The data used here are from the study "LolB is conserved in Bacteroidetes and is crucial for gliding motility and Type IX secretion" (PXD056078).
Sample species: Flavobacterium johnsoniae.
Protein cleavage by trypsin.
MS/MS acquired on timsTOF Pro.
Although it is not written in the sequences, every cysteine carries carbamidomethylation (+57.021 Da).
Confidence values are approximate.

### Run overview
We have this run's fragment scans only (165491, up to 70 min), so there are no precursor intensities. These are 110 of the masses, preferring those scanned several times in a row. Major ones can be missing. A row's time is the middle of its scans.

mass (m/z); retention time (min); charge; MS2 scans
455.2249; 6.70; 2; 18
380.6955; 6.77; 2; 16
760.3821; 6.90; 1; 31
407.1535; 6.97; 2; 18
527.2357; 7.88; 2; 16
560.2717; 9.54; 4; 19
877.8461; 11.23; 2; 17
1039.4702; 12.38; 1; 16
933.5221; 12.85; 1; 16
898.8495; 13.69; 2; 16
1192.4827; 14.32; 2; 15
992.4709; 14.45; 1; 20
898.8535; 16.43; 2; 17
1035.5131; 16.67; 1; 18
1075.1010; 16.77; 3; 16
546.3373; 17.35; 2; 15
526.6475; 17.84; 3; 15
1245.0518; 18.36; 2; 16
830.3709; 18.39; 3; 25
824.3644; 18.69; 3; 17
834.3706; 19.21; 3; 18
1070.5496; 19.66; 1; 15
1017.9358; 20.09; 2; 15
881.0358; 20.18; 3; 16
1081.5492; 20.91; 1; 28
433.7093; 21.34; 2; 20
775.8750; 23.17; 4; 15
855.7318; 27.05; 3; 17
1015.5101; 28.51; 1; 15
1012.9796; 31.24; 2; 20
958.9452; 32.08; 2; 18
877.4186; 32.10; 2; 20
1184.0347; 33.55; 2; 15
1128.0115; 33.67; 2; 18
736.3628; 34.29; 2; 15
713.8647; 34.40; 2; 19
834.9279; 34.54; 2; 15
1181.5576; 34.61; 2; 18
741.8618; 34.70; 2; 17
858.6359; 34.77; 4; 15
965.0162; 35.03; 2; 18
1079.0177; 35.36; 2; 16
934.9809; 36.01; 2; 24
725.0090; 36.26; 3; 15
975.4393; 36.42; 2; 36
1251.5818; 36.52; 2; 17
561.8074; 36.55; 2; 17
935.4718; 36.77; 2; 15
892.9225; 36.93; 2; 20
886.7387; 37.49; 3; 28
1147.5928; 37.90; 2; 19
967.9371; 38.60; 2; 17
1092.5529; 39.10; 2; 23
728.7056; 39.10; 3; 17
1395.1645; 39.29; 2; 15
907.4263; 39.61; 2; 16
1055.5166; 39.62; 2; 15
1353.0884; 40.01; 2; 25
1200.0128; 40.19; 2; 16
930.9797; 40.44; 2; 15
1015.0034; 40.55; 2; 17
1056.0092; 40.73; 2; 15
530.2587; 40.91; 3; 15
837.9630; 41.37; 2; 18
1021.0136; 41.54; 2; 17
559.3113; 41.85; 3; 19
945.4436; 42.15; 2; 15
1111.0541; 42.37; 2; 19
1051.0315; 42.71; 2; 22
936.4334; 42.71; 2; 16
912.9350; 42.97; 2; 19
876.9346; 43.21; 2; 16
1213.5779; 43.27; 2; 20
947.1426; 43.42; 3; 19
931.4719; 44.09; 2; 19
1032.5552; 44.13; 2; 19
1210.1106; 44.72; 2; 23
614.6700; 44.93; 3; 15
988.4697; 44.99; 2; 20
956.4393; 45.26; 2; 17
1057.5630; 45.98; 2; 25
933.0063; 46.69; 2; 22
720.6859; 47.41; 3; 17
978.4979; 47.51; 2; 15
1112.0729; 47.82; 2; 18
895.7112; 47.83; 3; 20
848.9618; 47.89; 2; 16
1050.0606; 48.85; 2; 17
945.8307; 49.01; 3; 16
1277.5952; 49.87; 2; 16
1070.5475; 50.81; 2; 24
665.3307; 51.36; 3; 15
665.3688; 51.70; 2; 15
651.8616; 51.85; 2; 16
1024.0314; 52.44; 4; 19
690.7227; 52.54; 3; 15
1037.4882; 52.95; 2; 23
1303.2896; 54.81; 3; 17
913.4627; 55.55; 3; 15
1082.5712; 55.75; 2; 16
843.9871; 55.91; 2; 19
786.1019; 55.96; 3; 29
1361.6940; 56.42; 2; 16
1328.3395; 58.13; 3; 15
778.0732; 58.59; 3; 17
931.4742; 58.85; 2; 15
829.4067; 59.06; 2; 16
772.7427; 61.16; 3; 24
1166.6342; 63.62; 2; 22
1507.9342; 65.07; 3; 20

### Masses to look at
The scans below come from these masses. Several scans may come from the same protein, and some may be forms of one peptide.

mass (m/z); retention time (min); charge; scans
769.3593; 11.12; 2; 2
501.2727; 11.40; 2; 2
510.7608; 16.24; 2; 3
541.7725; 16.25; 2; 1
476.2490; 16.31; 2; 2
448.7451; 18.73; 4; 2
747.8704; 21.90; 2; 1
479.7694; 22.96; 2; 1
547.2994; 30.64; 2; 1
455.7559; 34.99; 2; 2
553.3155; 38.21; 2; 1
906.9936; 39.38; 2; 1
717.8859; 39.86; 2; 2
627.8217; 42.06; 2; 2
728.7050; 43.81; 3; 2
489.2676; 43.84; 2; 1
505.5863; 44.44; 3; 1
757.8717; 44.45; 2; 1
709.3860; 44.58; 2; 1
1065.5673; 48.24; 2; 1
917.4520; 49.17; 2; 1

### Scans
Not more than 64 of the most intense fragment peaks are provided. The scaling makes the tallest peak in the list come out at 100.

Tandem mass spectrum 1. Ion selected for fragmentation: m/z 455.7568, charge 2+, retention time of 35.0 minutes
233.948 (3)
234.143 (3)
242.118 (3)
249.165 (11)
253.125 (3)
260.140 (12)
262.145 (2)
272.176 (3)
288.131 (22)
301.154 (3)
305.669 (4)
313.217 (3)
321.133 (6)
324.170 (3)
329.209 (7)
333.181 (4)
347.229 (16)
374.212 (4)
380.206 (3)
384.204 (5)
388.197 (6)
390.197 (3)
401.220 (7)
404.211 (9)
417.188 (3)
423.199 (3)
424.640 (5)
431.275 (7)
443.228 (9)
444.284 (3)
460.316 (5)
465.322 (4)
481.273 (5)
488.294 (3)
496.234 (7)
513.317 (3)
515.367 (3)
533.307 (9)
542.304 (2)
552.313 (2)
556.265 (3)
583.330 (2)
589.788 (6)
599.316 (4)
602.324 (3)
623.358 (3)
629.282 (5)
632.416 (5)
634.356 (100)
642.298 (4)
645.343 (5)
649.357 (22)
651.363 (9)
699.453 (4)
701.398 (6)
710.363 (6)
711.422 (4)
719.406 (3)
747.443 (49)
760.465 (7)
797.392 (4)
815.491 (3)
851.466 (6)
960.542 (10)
Assigned peaks: 234.143 = y2, 347.229 = y3, 533.307 = y4, 634.356 = y5, 747.443 = y6, 401.220 = internal-ITW
Peptide call: YITWLSK - 0.99
Protein: AsmA family protein (Fjoh_1548, A5FJN3)

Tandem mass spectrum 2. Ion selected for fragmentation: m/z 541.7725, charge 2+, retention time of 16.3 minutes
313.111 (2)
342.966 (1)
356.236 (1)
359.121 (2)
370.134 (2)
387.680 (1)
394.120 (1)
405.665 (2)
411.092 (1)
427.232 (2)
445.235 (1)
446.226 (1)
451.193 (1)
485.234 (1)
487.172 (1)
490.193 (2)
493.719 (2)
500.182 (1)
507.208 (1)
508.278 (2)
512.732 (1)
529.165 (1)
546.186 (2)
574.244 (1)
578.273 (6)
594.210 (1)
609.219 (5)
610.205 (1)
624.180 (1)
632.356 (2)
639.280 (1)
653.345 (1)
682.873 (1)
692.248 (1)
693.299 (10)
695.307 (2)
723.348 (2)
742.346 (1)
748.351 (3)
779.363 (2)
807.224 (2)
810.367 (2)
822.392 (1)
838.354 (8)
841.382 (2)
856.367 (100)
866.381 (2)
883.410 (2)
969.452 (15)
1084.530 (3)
Assigned peaks: 578.273 = y5, 693.299 = y6, 856.367 = y7, 969.452 = y8, 485.234 = y8++, 748.351 = b6, 445.235 = y4-H2O, 446.226 = y4-NH3, 838.354 = y7-H2O, 359.121 = internal-DDQ, 507.208 = internal-IYDD
Peptide call: IIYDDQSTK - 0.99
Protein: AsmA family protein (Fjoh_1548, A5FJN3)

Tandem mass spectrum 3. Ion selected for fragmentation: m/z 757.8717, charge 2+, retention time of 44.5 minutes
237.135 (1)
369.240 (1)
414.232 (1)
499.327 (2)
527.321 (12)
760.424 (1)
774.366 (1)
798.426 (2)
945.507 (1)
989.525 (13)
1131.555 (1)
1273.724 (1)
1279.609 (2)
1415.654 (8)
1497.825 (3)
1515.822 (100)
Assigned peaks: 798.426 = y7, 945.507 = y8, 1131.555 = y10, 1415.654 = y12, 237.135 = b2, 774.366 = b7
Peptide call: VHFDAFGFNYLGK - 0.90
Protein: AsmA family protein (Fjoh_1548, A5FJN3)

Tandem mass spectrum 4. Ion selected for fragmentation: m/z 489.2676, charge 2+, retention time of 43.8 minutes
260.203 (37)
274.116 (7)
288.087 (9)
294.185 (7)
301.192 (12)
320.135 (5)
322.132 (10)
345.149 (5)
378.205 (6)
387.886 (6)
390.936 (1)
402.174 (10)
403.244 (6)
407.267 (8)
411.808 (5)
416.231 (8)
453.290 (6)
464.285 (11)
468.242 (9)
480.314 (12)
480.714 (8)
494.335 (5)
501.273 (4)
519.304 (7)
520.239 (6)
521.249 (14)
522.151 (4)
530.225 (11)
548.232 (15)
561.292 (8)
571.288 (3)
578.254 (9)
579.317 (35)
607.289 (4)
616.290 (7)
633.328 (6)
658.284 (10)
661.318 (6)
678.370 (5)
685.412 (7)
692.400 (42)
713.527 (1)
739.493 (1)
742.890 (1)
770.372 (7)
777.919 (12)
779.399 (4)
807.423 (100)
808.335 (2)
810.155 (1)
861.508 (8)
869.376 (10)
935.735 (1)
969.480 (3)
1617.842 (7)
Assigned peaks: 407.267 = y3, 464.285 = y4, 579.317 = y5, 692.400 = y6, 807.423 = y7
Peptide call: GLDLDGFIK - 0.99
Protein: AsmA family protein (Fjoh_1548, A5FJN3)

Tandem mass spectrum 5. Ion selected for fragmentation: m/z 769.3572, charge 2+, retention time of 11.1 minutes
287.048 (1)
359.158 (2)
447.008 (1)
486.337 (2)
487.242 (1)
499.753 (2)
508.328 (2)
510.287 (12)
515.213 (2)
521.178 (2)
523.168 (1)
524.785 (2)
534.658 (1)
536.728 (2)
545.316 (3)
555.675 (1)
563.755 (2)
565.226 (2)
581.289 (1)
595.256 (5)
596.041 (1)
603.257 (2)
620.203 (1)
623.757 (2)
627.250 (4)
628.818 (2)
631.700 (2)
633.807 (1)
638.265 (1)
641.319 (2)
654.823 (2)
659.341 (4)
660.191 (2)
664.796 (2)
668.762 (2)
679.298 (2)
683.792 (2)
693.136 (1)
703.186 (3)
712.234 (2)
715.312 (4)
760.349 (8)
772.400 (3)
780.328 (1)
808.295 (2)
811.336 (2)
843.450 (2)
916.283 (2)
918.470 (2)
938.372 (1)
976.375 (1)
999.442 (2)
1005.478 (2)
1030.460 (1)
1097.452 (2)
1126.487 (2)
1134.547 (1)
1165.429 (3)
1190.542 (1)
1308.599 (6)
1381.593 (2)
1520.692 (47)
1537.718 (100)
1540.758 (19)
Assigned peaks: 659.341 = y6, 918.470 = y8, 1134.547 = y10, 1308.599 = y12, 603.257 = b11++, 641.319 = y6-H2O, 515.213 = b5-H2O, 760.349 = prec-H2O++, 1537.718 = prec
Peptide call: QTSSESMKNPDVSK - 0.90
Protein: AsmA family protein (Fjoh_1548, A5FJN3)

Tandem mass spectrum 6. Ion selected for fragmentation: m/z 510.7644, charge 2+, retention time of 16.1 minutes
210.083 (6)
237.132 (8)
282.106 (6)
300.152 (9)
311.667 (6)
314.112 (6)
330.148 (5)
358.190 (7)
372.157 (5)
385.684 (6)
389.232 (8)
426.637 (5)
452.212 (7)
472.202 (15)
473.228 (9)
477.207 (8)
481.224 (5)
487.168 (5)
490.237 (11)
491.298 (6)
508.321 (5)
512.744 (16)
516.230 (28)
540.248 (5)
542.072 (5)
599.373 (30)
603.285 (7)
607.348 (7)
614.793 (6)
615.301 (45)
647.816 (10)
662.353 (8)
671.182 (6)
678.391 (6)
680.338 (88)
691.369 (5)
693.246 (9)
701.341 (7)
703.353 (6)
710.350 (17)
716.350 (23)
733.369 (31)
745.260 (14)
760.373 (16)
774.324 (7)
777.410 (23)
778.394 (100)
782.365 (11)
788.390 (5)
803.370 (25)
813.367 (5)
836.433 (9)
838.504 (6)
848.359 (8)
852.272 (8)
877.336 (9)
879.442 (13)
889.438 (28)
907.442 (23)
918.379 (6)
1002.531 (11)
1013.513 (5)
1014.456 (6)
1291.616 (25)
Assigned peaks: 778.394 = y8, 907.442 = y9, 300.152 = b3, 703.353 = y7-H2O, 760.373 = y8-H2O, 889.438 = y9-H2O
Peptide call: IEGTTSLDGK - 0.60
Protein: AsmA family protein (Fjoh_1548, A5FJN3), if the peptide is right

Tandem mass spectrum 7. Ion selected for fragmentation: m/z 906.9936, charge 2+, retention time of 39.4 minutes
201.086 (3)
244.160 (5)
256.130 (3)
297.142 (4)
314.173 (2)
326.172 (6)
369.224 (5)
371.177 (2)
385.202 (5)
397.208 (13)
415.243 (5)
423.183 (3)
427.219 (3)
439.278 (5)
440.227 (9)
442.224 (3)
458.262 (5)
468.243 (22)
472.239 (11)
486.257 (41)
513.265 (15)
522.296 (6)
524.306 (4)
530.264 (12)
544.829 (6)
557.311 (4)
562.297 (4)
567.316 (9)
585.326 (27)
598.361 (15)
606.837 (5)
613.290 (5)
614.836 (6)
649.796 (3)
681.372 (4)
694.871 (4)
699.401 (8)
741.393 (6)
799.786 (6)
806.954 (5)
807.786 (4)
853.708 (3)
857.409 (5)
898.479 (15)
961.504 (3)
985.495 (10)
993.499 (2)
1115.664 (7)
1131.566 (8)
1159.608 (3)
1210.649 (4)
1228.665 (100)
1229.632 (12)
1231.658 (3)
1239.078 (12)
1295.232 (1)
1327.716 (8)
Assigned peaks: none made
Peptide call: not identified

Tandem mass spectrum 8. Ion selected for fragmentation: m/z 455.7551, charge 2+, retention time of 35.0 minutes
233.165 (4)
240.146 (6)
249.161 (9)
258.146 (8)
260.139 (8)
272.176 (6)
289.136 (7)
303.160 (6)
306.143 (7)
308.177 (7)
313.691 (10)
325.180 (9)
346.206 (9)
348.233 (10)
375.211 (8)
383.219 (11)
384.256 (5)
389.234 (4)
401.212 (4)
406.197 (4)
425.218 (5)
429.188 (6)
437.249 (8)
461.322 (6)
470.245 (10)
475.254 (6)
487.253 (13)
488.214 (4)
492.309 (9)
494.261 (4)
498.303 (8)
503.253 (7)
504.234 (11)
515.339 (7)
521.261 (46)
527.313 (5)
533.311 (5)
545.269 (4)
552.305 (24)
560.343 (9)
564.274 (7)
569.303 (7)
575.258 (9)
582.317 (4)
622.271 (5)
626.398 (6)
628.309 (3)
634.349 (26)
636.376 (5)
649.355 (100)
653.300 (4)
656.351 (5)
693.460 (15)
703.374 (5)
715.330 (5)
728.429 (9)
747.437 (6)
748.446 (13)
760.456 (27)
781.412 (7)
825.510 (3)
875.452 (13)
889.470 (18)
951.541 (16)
The same precursor as scan 1 and at about the same time. Recurring here: scan 1's y4, y5 and y6.
Assigned peaks: 533.311 = y4, 634.349 = y5, 747.437 = y6, 564.274 = b4, 249.161 = a2
Peptide call: YITWLSK - 0.90
Protein: AsmA family protein (Fjoh_1548, A5FJN3)

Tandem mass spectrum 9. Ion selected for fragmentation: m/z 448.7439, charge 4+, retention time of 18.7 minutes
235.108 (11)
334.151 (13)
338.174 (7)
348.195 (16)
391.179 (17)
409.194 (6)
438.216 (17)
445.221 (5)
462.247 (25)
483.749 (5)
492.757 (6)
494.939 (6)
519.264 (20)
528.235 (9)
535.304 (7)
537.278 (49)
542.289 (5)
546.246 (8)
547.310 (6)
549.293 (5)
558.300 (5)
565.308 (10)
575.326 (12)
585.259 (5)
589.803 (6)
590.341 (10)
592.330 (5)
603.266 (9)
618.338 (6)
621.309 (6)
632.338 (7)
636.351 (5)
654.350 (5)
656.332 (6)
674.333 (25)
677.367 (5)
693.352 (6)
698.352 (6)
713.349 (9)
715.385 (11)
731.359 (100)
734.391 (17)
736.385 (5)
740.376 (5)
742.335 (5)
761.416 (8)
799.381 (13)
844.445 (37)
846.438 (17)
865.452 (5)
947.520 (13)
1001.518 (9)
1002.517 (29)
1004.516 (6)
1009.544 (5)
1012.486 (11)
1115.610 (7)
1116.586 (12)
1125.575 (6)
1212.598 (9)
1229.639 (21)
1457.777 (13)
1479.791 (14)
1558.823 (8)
Assigned peaks: 677.367 = y5, 1002.517 = b10, 1115.610 = b11, 558.300 = b11++, 1229.639 = b12, 799.381 = b8-H2O, 492.757 = b10-H2O++, 549.293 = b11-H2O++, 1212.598 = b12-NH3
Peptide call: IEGTTSLDGKLNLKM[Oxidation]R - 0.60
Protein: AsmA family protein (Fjoh_1548, A5FJN3), if the peptide is right

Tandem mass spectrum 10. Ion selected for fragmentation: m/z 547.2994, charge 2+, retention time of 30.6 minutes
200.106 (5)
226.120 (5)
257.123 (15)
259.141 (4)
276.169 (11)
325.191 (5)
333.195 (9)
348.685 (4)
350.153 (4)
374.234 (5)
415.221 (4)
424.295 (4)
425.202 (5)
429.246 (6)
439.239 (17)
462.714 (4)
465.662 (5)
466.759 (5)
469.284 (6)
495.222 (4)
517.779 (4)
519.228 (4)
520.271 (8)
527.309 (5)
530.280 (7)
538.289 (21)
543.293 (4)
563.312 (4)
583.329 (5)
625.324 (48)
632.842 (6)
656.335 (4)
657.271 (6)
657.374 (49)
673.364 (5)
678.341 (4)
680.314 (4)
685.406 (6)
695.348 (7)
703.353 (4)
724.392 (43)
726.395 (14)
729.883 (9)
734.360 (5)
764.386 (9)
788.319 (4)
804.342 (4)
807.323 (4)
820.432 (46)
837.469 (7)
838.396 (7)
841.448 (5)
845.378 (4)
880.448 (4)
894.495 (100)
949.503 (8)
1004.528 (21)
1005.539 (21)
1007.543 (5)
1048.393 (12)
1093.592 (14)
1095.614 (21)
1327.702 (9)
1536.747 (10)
Assigned peaks: 425.202 = y3, 538.289 = y4, 625.324 = y5, 724.392 = y6, 837.469 = y7, 894.495 = y8, 200.106 = b2, 257.123 = b3, 469.284 = b5, 520.271 = y4-H2O, 820.432 = y7-NH3, 439.239 = y8-NH3++, 1004.528 = y9-H2O, 1005.539 = y9-NH3, 1093.592 = prec, 415.221 = internal-VSLD
Peptide call: AQGIVSLDYK - 0.99
Protein: AsmA family protein (Fjoh_1548, A5FJN3)

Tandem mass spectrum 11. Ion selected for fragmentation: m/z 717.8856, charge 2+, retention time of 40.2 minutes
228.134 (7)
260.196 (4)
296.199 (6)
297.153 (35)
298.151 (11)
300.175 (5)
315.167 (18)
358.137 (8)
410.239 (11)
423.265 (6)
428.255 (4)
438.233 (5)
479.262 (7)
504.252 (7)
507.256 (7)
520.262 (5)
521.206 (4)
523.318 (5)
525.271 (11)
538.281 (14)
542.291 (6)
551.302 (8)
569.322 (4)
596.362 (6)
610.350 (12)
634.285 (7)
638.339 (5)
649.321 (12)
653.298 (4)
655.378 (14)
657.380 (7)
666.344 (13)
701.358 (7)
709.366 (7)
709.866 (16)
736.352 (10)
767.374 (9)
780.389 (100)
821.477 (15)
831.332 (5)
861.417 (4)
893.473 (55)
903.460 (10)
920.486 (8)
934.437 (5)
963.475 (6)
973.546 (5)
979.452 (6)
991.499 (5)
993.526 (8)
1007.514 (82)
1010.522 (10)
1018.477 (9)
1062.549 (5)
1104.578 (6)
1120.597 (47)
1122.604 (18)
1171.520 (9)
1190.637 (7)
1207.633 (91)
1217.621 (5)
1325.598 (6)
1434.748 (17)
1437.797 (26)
Assigned peaks: 260.196 = y2, 423.265 = y3, 538.281 = y4, 666.344 = y5, 780.389 = y6, 893.473 = y7, 1007.514 = y8, 1120.597 = y9, 1207.633 = y10, 228.134 = b2, 315.167 = b3, 428.255 = b4, 542.291 = b5, 655.378 = b6, 649.321 = y5-NH3, 438.233 = y7-H2O++, 297.153 = b3-H2O, 410.239 = b4-H2O, 525.271 = b5-NH3, 709.366 = prec-NH3++, 1434.748 = prec, 358.137 = internal-NQD
Peptide call: NLSLNINQDYLK - 0.99
Protein: AsmA family protein (Fjoh_1548, A5FJN3)

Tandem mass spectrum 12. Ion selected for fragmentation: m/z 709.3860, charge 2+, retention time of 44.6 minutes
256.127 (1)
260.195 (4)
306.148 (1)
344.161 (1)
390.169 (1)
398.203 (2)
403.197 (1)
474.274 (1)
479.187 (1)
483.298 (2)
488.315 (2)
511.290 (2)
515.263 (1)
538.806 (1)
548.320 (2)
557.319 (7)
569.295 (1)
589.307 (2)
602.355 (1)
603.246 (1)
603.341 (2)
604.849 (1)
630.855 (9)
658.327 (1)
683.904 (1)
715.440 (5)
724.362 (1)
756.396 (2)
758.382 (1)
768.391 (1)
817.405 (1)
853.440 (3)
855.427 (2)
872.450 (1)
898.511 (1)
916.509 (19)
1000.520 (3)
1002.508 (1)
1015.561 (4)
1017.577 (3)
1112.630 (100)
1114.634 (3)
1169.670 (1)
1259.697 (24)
Assigned peaks: 260.195 = y2, 488.315 = y4, 602.355 = y5, 715.440 = y6, 916.509 = y8, 1015.561 = y9, 1112.630 = y10, 1259.697 = y11, 306.148 = b3, 403.197 = b4, 589.307 = b6, 898.511 = y8-H2O, 398.203 = internal-PVSN, 511.290 = internal-PVSNL
Peptide call: SAFPVSNLNLDIK - 0.99
Protein: AsmA family protein (Fjoh_1548, A5FJN3)

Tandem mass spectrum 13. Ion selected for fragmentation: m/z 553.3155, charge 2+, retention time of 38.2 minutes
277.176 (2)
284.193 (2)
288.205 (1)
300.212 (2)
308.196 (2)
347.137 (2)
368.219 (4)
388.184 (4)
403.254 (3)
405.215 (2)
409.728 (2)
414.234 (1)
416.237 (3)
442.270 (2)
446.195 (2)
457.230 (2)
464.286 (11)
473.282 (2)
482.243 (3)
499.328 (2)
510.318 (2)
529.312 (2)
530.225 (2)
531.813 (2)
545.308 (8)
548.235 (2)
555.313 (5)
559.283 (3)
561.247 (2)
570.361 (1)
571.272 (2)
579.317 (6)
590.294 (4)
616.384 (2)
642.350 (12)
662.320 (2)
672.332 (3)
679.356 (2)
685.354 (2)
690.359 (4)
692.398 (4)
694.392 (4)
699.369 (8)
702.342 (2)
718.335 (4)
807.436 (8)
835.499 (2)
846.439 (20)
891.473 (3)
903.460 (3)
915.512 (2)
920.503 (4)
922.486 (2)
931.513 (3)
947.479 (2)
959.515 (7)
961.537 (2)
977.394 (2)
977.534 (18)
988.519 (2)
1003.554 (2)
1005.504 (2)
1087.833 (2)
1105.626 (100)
Compared with scan 4, the neutral mass is about 128.10 Da heavier. Recurring here: that scan's y4, y5, y6 and y7.
Assigned peaks: 464.286 = y4, 579.317 = y5, 692.398 = y6, 807.436 = y7, 920.503 = y8, 977.534 = y9, 414.234 = b4, 642.350 = b6, 699.369 = b7, 846.439 = b8, 959.515 = b9, 1105.626 = prec, 457.230 = internal-LDLD
Peptide call: KGLDLDGFIK - 0.99
Protein: AsmA family protein (Fjoh_1548, A5FJN3)

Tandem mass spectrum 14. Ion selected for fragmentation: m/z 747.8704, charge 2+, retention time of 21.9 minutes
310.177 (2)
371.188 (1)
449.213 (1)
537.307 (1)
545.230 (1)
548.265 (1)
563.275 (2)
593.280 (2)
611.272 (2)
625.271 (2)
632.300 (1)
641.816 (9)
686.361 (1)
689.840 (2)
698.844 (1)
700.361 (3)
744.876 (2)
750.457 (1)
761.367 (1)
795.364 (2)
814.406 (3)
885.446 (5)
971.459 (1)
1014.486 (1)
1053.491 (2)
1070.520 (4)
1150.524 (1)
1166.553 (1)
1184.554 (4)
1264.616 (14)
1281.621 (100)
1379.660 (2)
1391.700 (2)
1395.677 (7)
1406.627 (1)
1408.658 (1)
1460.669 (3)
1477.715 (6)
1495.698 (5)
Assigned peaks: 310.177 = y2, 537.307 = y4, 700.361 = y5, 814.406 = y6, 885.446 = y7, 1070.520 = y9, 1184.554 = y10, 1281.621 = y11, 1395.677 = y12, 795.364 = b8, 1053.491 = y9-NH3, 1264.616 = y11-NH3
Peptide call: VNPNGQANYNIYK - 0.99
Protein: AsmA family protein (Fjoh_1548, A5FJN3)

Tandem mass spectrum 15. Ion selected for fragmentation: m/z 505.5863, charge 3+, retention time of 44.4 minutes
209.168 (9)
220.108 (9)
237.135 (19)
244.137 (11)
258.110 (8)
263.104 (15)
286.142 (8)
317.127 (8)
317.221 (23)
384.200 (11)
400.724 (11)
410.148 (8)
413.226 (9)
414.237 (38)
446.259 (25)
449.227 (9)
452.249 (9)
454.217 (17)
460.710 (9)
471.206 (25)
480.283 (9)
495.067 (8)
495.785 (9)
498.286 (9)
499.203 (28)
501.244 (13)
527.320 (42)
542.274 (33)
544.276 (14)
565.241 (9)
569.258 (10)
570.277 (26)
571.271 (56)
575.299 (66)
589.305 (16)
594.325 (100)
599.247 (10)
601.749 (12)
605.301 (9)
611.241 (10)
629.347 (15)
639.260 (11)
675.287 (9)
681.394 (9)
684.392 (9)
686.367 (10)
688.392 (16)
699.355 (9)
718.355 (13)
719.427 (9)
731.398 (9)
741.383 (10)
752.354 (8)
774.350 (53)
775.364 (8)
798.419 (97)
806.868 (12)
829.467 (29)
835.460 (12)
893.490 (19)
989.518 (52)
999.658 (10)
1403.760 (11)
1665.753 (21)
Same neutral mass as scan 3, at another charge and at about the same time. Recurring here: scan 3's b2, b7 and y7.
Assigned peaks: 317.221 = y3, 480.283 = y4, 594.325 = y5, 741.383 = y6, 798.419 = y7, 237.135 = b2, 384.200 = b3, 570.277 = b5, 774.350 = b7, 542.274 = a5
Peptide call: VHFDAFGFNYLGK - 0.99
Protein: AsmA family protein (Fjoh_1548, A5FJN3)
Likely interfering peptide: KDGLIPGFIEGIEK, 3+, precursor 505.95. Ions: 414.237 = b4, 446.259 = y4, 527.320 = b5, 681.394 = b7, 688.392 = y6, 835.460 = y7

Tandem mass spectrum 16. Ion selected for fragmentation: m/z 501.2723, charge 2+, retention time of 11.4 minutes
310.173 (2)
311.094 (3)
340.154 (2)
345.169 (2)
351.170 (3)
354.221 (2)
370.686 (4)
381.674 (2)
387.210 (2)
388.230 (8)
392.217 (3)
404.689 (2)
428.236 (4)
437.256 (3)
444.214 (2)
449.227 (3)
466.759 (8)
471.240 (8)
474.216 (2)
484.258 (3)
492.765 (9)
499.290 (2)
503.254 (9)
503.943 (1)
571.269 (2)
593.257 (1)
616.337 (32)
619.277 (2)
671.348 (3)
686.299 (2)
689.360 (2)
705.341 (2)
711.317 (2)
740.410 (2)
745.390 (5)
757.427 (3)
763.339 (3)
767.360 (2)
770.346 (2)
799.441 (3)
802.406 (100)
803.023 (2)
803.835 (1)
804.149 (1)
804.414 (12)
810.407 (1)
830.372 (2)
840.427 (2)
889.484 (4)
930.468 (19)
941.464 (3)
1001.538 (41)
Assigned peaks: 388.230 = y3, 503.254 = y4, 616.337 = y5, 745.390 = y6, 802.406 = y7, 499.290 = b5, 810.407 = b8-NH3, 492.765 = prec-NH3++, 1001.538 = prec
Peptide call: AKGELDVNR - 0.99
Protein: AsmA family protein (Fjoh_1548, A5FJN3)

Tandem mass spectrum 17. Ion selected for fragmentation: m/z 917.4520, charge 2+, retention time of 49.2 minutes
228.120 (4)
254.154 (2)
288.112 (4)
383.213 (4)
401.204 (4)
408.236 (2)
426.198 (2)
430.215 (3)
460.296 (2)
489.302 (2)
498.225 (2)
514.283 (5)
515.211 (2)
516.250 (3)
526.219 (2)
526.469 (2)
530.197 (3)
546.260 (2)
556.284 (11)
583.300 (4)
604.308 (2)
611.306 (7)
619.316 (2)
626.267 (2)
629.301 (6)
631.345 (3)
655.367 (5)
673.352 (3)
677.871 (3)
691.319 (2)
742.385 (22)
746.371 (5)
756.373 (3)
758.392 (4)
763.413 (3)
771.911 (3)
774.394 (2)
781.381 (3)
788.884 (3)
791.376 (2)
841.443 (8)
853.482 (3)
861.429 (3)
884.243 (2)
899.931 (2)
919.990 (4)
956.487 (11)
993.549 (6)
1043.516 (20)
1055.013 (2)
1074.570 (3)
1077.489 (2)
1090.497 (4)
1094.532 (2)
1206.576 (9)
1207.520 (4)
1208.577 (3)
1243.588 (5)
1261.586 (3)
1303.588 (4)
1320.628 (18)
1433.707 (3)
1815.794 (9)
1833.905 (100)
Assigned peaks: 556.284 = y4, 655.367 = y5, 742.385 = y6, 841.443 = y7, 956.487 = y8, 1043.516 = y9, 1206.576 = y10, 1320.628 = y11, 1433.707 = y12, 401.204 = b4, 514.283 = b5, 1303.588 = y11-NH3, 254.154 = b3-H2O, 611.306 = b6-NH3, 1261.586 = b12-NH3, 1833.905 = prec
Peptide call: LSAELNYSDVSVSFFR - 0.99
Protein: AsmA family protein (Fjoh_1548, A5FJN3)

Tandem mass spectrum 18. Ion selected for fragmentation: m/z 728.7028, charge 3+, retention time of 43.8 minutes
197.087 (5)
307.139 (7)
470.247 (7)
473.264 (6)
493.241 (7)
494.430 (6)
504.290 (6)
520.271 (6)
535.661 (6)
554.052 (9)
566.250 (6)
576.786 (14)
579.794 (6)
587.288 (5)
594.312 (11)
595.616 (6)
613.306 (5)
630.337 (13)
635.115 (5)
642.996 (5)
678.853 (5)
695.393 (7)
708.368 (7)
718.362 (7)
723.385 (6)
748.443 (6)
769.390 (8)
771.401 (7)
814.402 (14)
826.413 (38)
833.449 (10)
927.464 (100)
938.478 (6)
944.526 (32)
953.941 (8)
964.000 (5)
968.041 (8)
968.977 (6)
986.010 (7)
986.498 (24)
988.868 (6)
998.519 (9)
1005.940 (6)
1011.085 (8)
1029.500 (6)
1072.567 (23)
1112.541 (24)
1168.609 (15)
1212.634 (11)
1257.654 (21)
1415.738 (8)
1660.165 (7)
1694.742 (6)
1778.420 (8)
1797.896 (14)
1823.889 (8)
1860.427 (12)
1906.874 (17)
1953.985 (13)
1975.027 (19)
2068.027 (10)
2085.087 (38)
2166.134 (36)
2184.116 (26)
Assigned peaks: 493.241 = y4, 769.390 = y6, 826.413 = y7, 927.464 = y8, 1112.541 = y10, 986.010 = y17++, 944.526 = b8, 1072.567 = b9, 1257.654 = b11, 1415.738 = b13, 708.368 = b13++, 1953.985 = y17-NH3, 2068.027 = y18-NH3, 587.288 = b5-NH3, 814.402 = b7-NH3, 1168.609 = b10-H2O, 2184.116 = prec
Peptide call: VNFDKLNLQNATGYLTMNK - 0.90
Protein: AsmA family protein (Fjoh_1548, A5FJN3)

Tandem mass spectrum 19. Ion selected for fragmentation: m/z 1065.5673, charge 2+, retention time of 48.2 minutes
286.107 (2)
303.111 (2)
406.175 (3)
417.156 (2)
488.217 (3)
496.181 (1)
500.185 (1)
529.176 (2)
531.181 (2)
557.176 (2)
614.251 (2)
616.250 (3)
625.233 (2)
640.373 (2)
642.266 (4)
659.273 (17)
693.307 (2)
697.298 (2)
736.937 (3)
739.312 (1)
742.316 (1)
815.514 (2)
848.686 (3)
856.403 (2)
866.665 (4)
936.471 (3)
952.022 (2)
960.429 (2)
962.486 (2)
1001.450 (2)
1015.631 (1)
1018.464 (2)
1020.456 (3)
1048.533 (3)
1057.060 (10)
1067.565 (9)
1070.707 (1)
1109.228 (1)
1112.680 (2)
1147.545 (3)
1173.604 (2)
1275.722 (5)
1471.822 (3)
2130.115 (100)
Assigned peaks: 815.514 = y9, 1015.631 = y11, 1112.680 = y12, 1275.722 = y13, 952.022 = y19++, 659.273 = b6, 1018.464 = b9, 642.266 = b6-NH3, 739.312 = b7-NH3, 1001.450 = b9-NH3, 1057.060 = prec-NH3++
Peptide call: LNGNMEPVYPSLVGGGVLSVK - 0.90
Protein: AsmA family protein (Fjoh_1548, A5FJN3)

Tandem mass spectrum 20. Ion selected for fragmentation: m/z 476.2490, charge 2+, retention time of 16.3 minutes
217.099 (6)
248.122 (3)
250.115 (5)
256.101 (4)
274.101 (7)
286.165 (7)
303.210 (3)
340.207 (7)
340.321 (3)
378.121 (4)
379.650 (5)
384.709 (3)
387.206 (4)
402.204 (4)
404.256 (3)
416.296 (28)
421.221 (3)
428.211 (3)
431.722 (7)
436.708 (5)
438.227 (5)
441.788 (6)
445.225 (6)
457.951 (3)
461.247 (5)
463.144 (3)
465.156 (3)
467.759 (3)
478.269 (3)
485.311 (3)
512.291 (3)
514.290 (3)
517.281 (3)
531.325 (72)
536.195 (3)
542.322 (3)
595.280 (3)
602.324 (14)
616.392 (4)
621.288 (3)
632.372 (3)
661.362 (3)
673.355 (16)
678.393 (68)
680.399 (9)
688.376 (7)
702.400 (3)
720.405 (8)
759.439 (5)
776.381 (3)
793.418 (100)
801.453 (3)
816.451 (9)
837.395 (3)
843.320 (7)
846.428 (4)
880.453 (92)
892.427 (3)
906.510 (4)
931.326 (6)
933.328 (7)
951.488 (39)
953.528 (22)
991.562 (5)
Assigned peaks: 303.210 = y2, 416.296 = y3, 531.325 = y4, 678.393 = y5, 793.418 = y6, 880.453 = y7, 274.101 = b3, 536.195 = b5, 514.290 = y4-NH3, 661.362 = y5-NH3, 776.381 = y6-NH3, 431.722 = y7-H2O++, 951.488 = prec
Peptide call: ASDFDIKR - 0.99
Protein: AsmA family protein (Fjoh_1548, A5FJN3)

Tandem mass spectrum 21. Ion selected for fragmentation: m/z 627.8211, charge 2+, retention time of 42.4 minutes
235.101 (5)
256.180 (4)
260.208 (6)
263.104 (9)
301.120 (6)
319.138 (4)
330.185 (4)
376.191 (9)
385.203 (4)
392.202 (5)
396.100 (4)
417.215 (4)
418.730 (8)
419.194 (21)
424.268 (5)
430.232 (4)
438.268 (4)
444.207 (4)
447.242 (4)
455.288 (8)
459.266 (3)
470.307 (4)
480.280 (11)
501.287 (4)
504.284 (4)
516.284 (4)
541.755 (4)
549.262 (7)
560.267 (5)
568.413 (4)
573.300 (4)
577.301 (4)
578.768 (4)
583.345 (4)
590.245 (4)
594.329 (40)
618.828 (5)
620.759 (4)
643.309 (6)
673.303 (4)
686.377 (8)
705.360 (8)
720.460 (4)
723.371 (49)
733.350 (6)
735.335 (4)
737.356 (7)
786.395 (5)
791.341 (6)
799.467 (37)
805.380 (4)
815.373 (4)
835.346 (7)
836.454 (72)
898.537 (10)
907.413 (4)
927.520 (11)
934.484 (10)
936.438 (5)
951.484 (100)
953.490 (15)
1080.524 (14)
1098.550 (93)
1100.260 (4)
Assigned peaks: 480.280 = y4, 594.329 = y5, 723.371 = y6, 836.454 = y7, 418.730 = y7++, 951.484 = y8, 1098.550 = y9, 419.194 = b4, 577.301 = y5-NH3, 705.360 = y6-H2O, 643.309 = b6-H2O, 263.104 = internal-FD, 376.191 = internal-FDL
Peptide call: GVFDLENGYLK - 0.99
Protein: AsmA family protein (Fjoh_1548, A5FJN3)
Likely interfering peptide: EIIVLLGGPGTGK, 2+, precursor 627.38. Ions: 455.288 = b4, 573.300 = y7, 799.467 = y9, 898.537 = y10

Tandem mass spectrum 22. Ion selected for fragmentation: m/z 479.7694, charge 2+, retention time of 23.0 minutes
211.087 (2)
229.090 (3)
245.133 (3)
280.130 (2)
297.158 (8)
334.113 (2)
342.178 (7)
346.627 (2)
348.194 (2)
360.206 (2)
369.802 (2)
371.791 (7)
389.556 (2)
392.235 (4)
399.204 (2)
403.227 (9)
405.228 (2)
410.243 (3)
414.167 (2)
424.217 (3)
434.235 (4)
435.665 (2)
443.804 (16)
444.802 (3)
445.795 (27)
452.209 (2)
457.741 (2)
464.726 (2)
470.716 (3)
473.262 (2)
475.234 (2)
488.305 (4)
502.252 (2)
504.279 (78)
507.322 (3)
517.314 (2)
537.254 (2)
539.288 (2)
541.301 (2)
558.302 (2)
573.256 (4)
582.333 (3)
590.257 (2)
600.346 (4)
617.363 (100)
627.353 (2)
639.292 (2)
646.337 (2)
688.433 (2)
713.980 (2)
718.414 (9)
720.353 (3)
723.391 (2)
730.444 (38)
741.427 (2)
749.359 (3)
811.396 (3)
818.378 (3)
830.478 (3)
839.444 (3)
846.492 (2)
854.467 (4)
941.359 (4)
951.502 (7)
Assigned peaks: 403.227 = y3, 504.279 = y4, 617.363 = y5, 730.444 = y6, 229.090 = b2, 342.178 = b3, 600.346 = y5-NH3, 539.288 = b5-NH3
Peptide call: NNIITVER - 0.95
Protein: AsmA family protein (Fjoh_1548, A5FJN3)

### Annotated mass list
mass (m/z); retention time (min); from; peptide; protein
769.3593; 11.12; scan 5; QTSSESMKNPDVSK; AsmA family protein (A5FJN3)
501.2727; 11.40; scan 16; AKGELDVNR; AsmA family protein (A5FJN3)
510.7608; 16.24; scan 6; IEGTTSLDGK (uncertain); AsmA family protein (A5FJN3), if the peptide is right
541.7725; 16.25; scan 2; IIYDDQSTK; AsmA family protein (A5FJN3)
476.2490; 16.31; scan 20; ASDFDIKR; AsmA family protein (A5FJN3)
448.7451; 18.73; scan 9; IEGTTSLDGKLNLKM[Oxidation]R (uncertain); AsmA family protein (A5FJN3), if the peptide is right
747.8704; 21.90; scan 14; VNPNGQANYNIYK; AsmA family protein (A5FJN3)
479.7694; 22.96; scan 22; NNIITVER; AsmA family protein (A5FJN3)
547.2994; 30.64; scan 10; AQGIVSLDYK; AsmA family protein (A5FJN3)
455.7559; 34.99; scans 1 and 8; YITWLSK; AsmA family protein (A5FJN3)
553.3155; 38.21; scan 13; KGLDLDGFIK; AsmA family protein (A5FJN3)
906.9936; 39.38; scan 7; unassigned; -
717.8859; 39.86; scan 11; NLSLNINQDYLK; AsmA family protein (A5FJN3)
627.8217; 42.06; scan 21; GVFDLENGYLK; AsmA family protein (A5FJN3)
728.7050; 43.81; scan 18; VNFDKLNLQNATGYLTMNK; AsmA family protein (A5FJN3)
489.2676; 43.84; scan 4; GLDLDGFIK; AsmA family protein (A5FJN3)
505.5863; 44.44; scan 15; VHFDAFGFNYLGK; AsmA family protein (A5FJN3)
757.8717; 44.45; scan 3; VHFDAFGFNYLGK; AsmA family protein (A5FJN3)
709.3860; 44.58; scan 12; SAFPVSNLNLDIK; AsmA family protein (A5FJN3)
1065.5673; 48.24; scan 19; LNGNMEPVYPSLVGGGVLSVK; AsmA family protein (A5FJN3)
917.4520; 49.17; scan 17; LSAELNYSDVSVSFFR; AsmA family protein (A5FJN3)

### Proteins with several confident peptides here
- Scans 1, 2, 3, 4, 5, 8, 10, 11, 12, 13, 14, 15, 16, 17, 18, 19, 20, 21 and 22: 17 peptides of AsmA family protein (Fjoh_1548, A5FJN3). These scans cover residues 51-66, 128-140, 168-189, 289-295, 338-350, 367-378, 441-451, 512-520, 528-537, 690-708, 747-754, 772-781, 786-806, 822-835 and 844-851 of its 919 residues. Scans 6 and 9 may belong here too.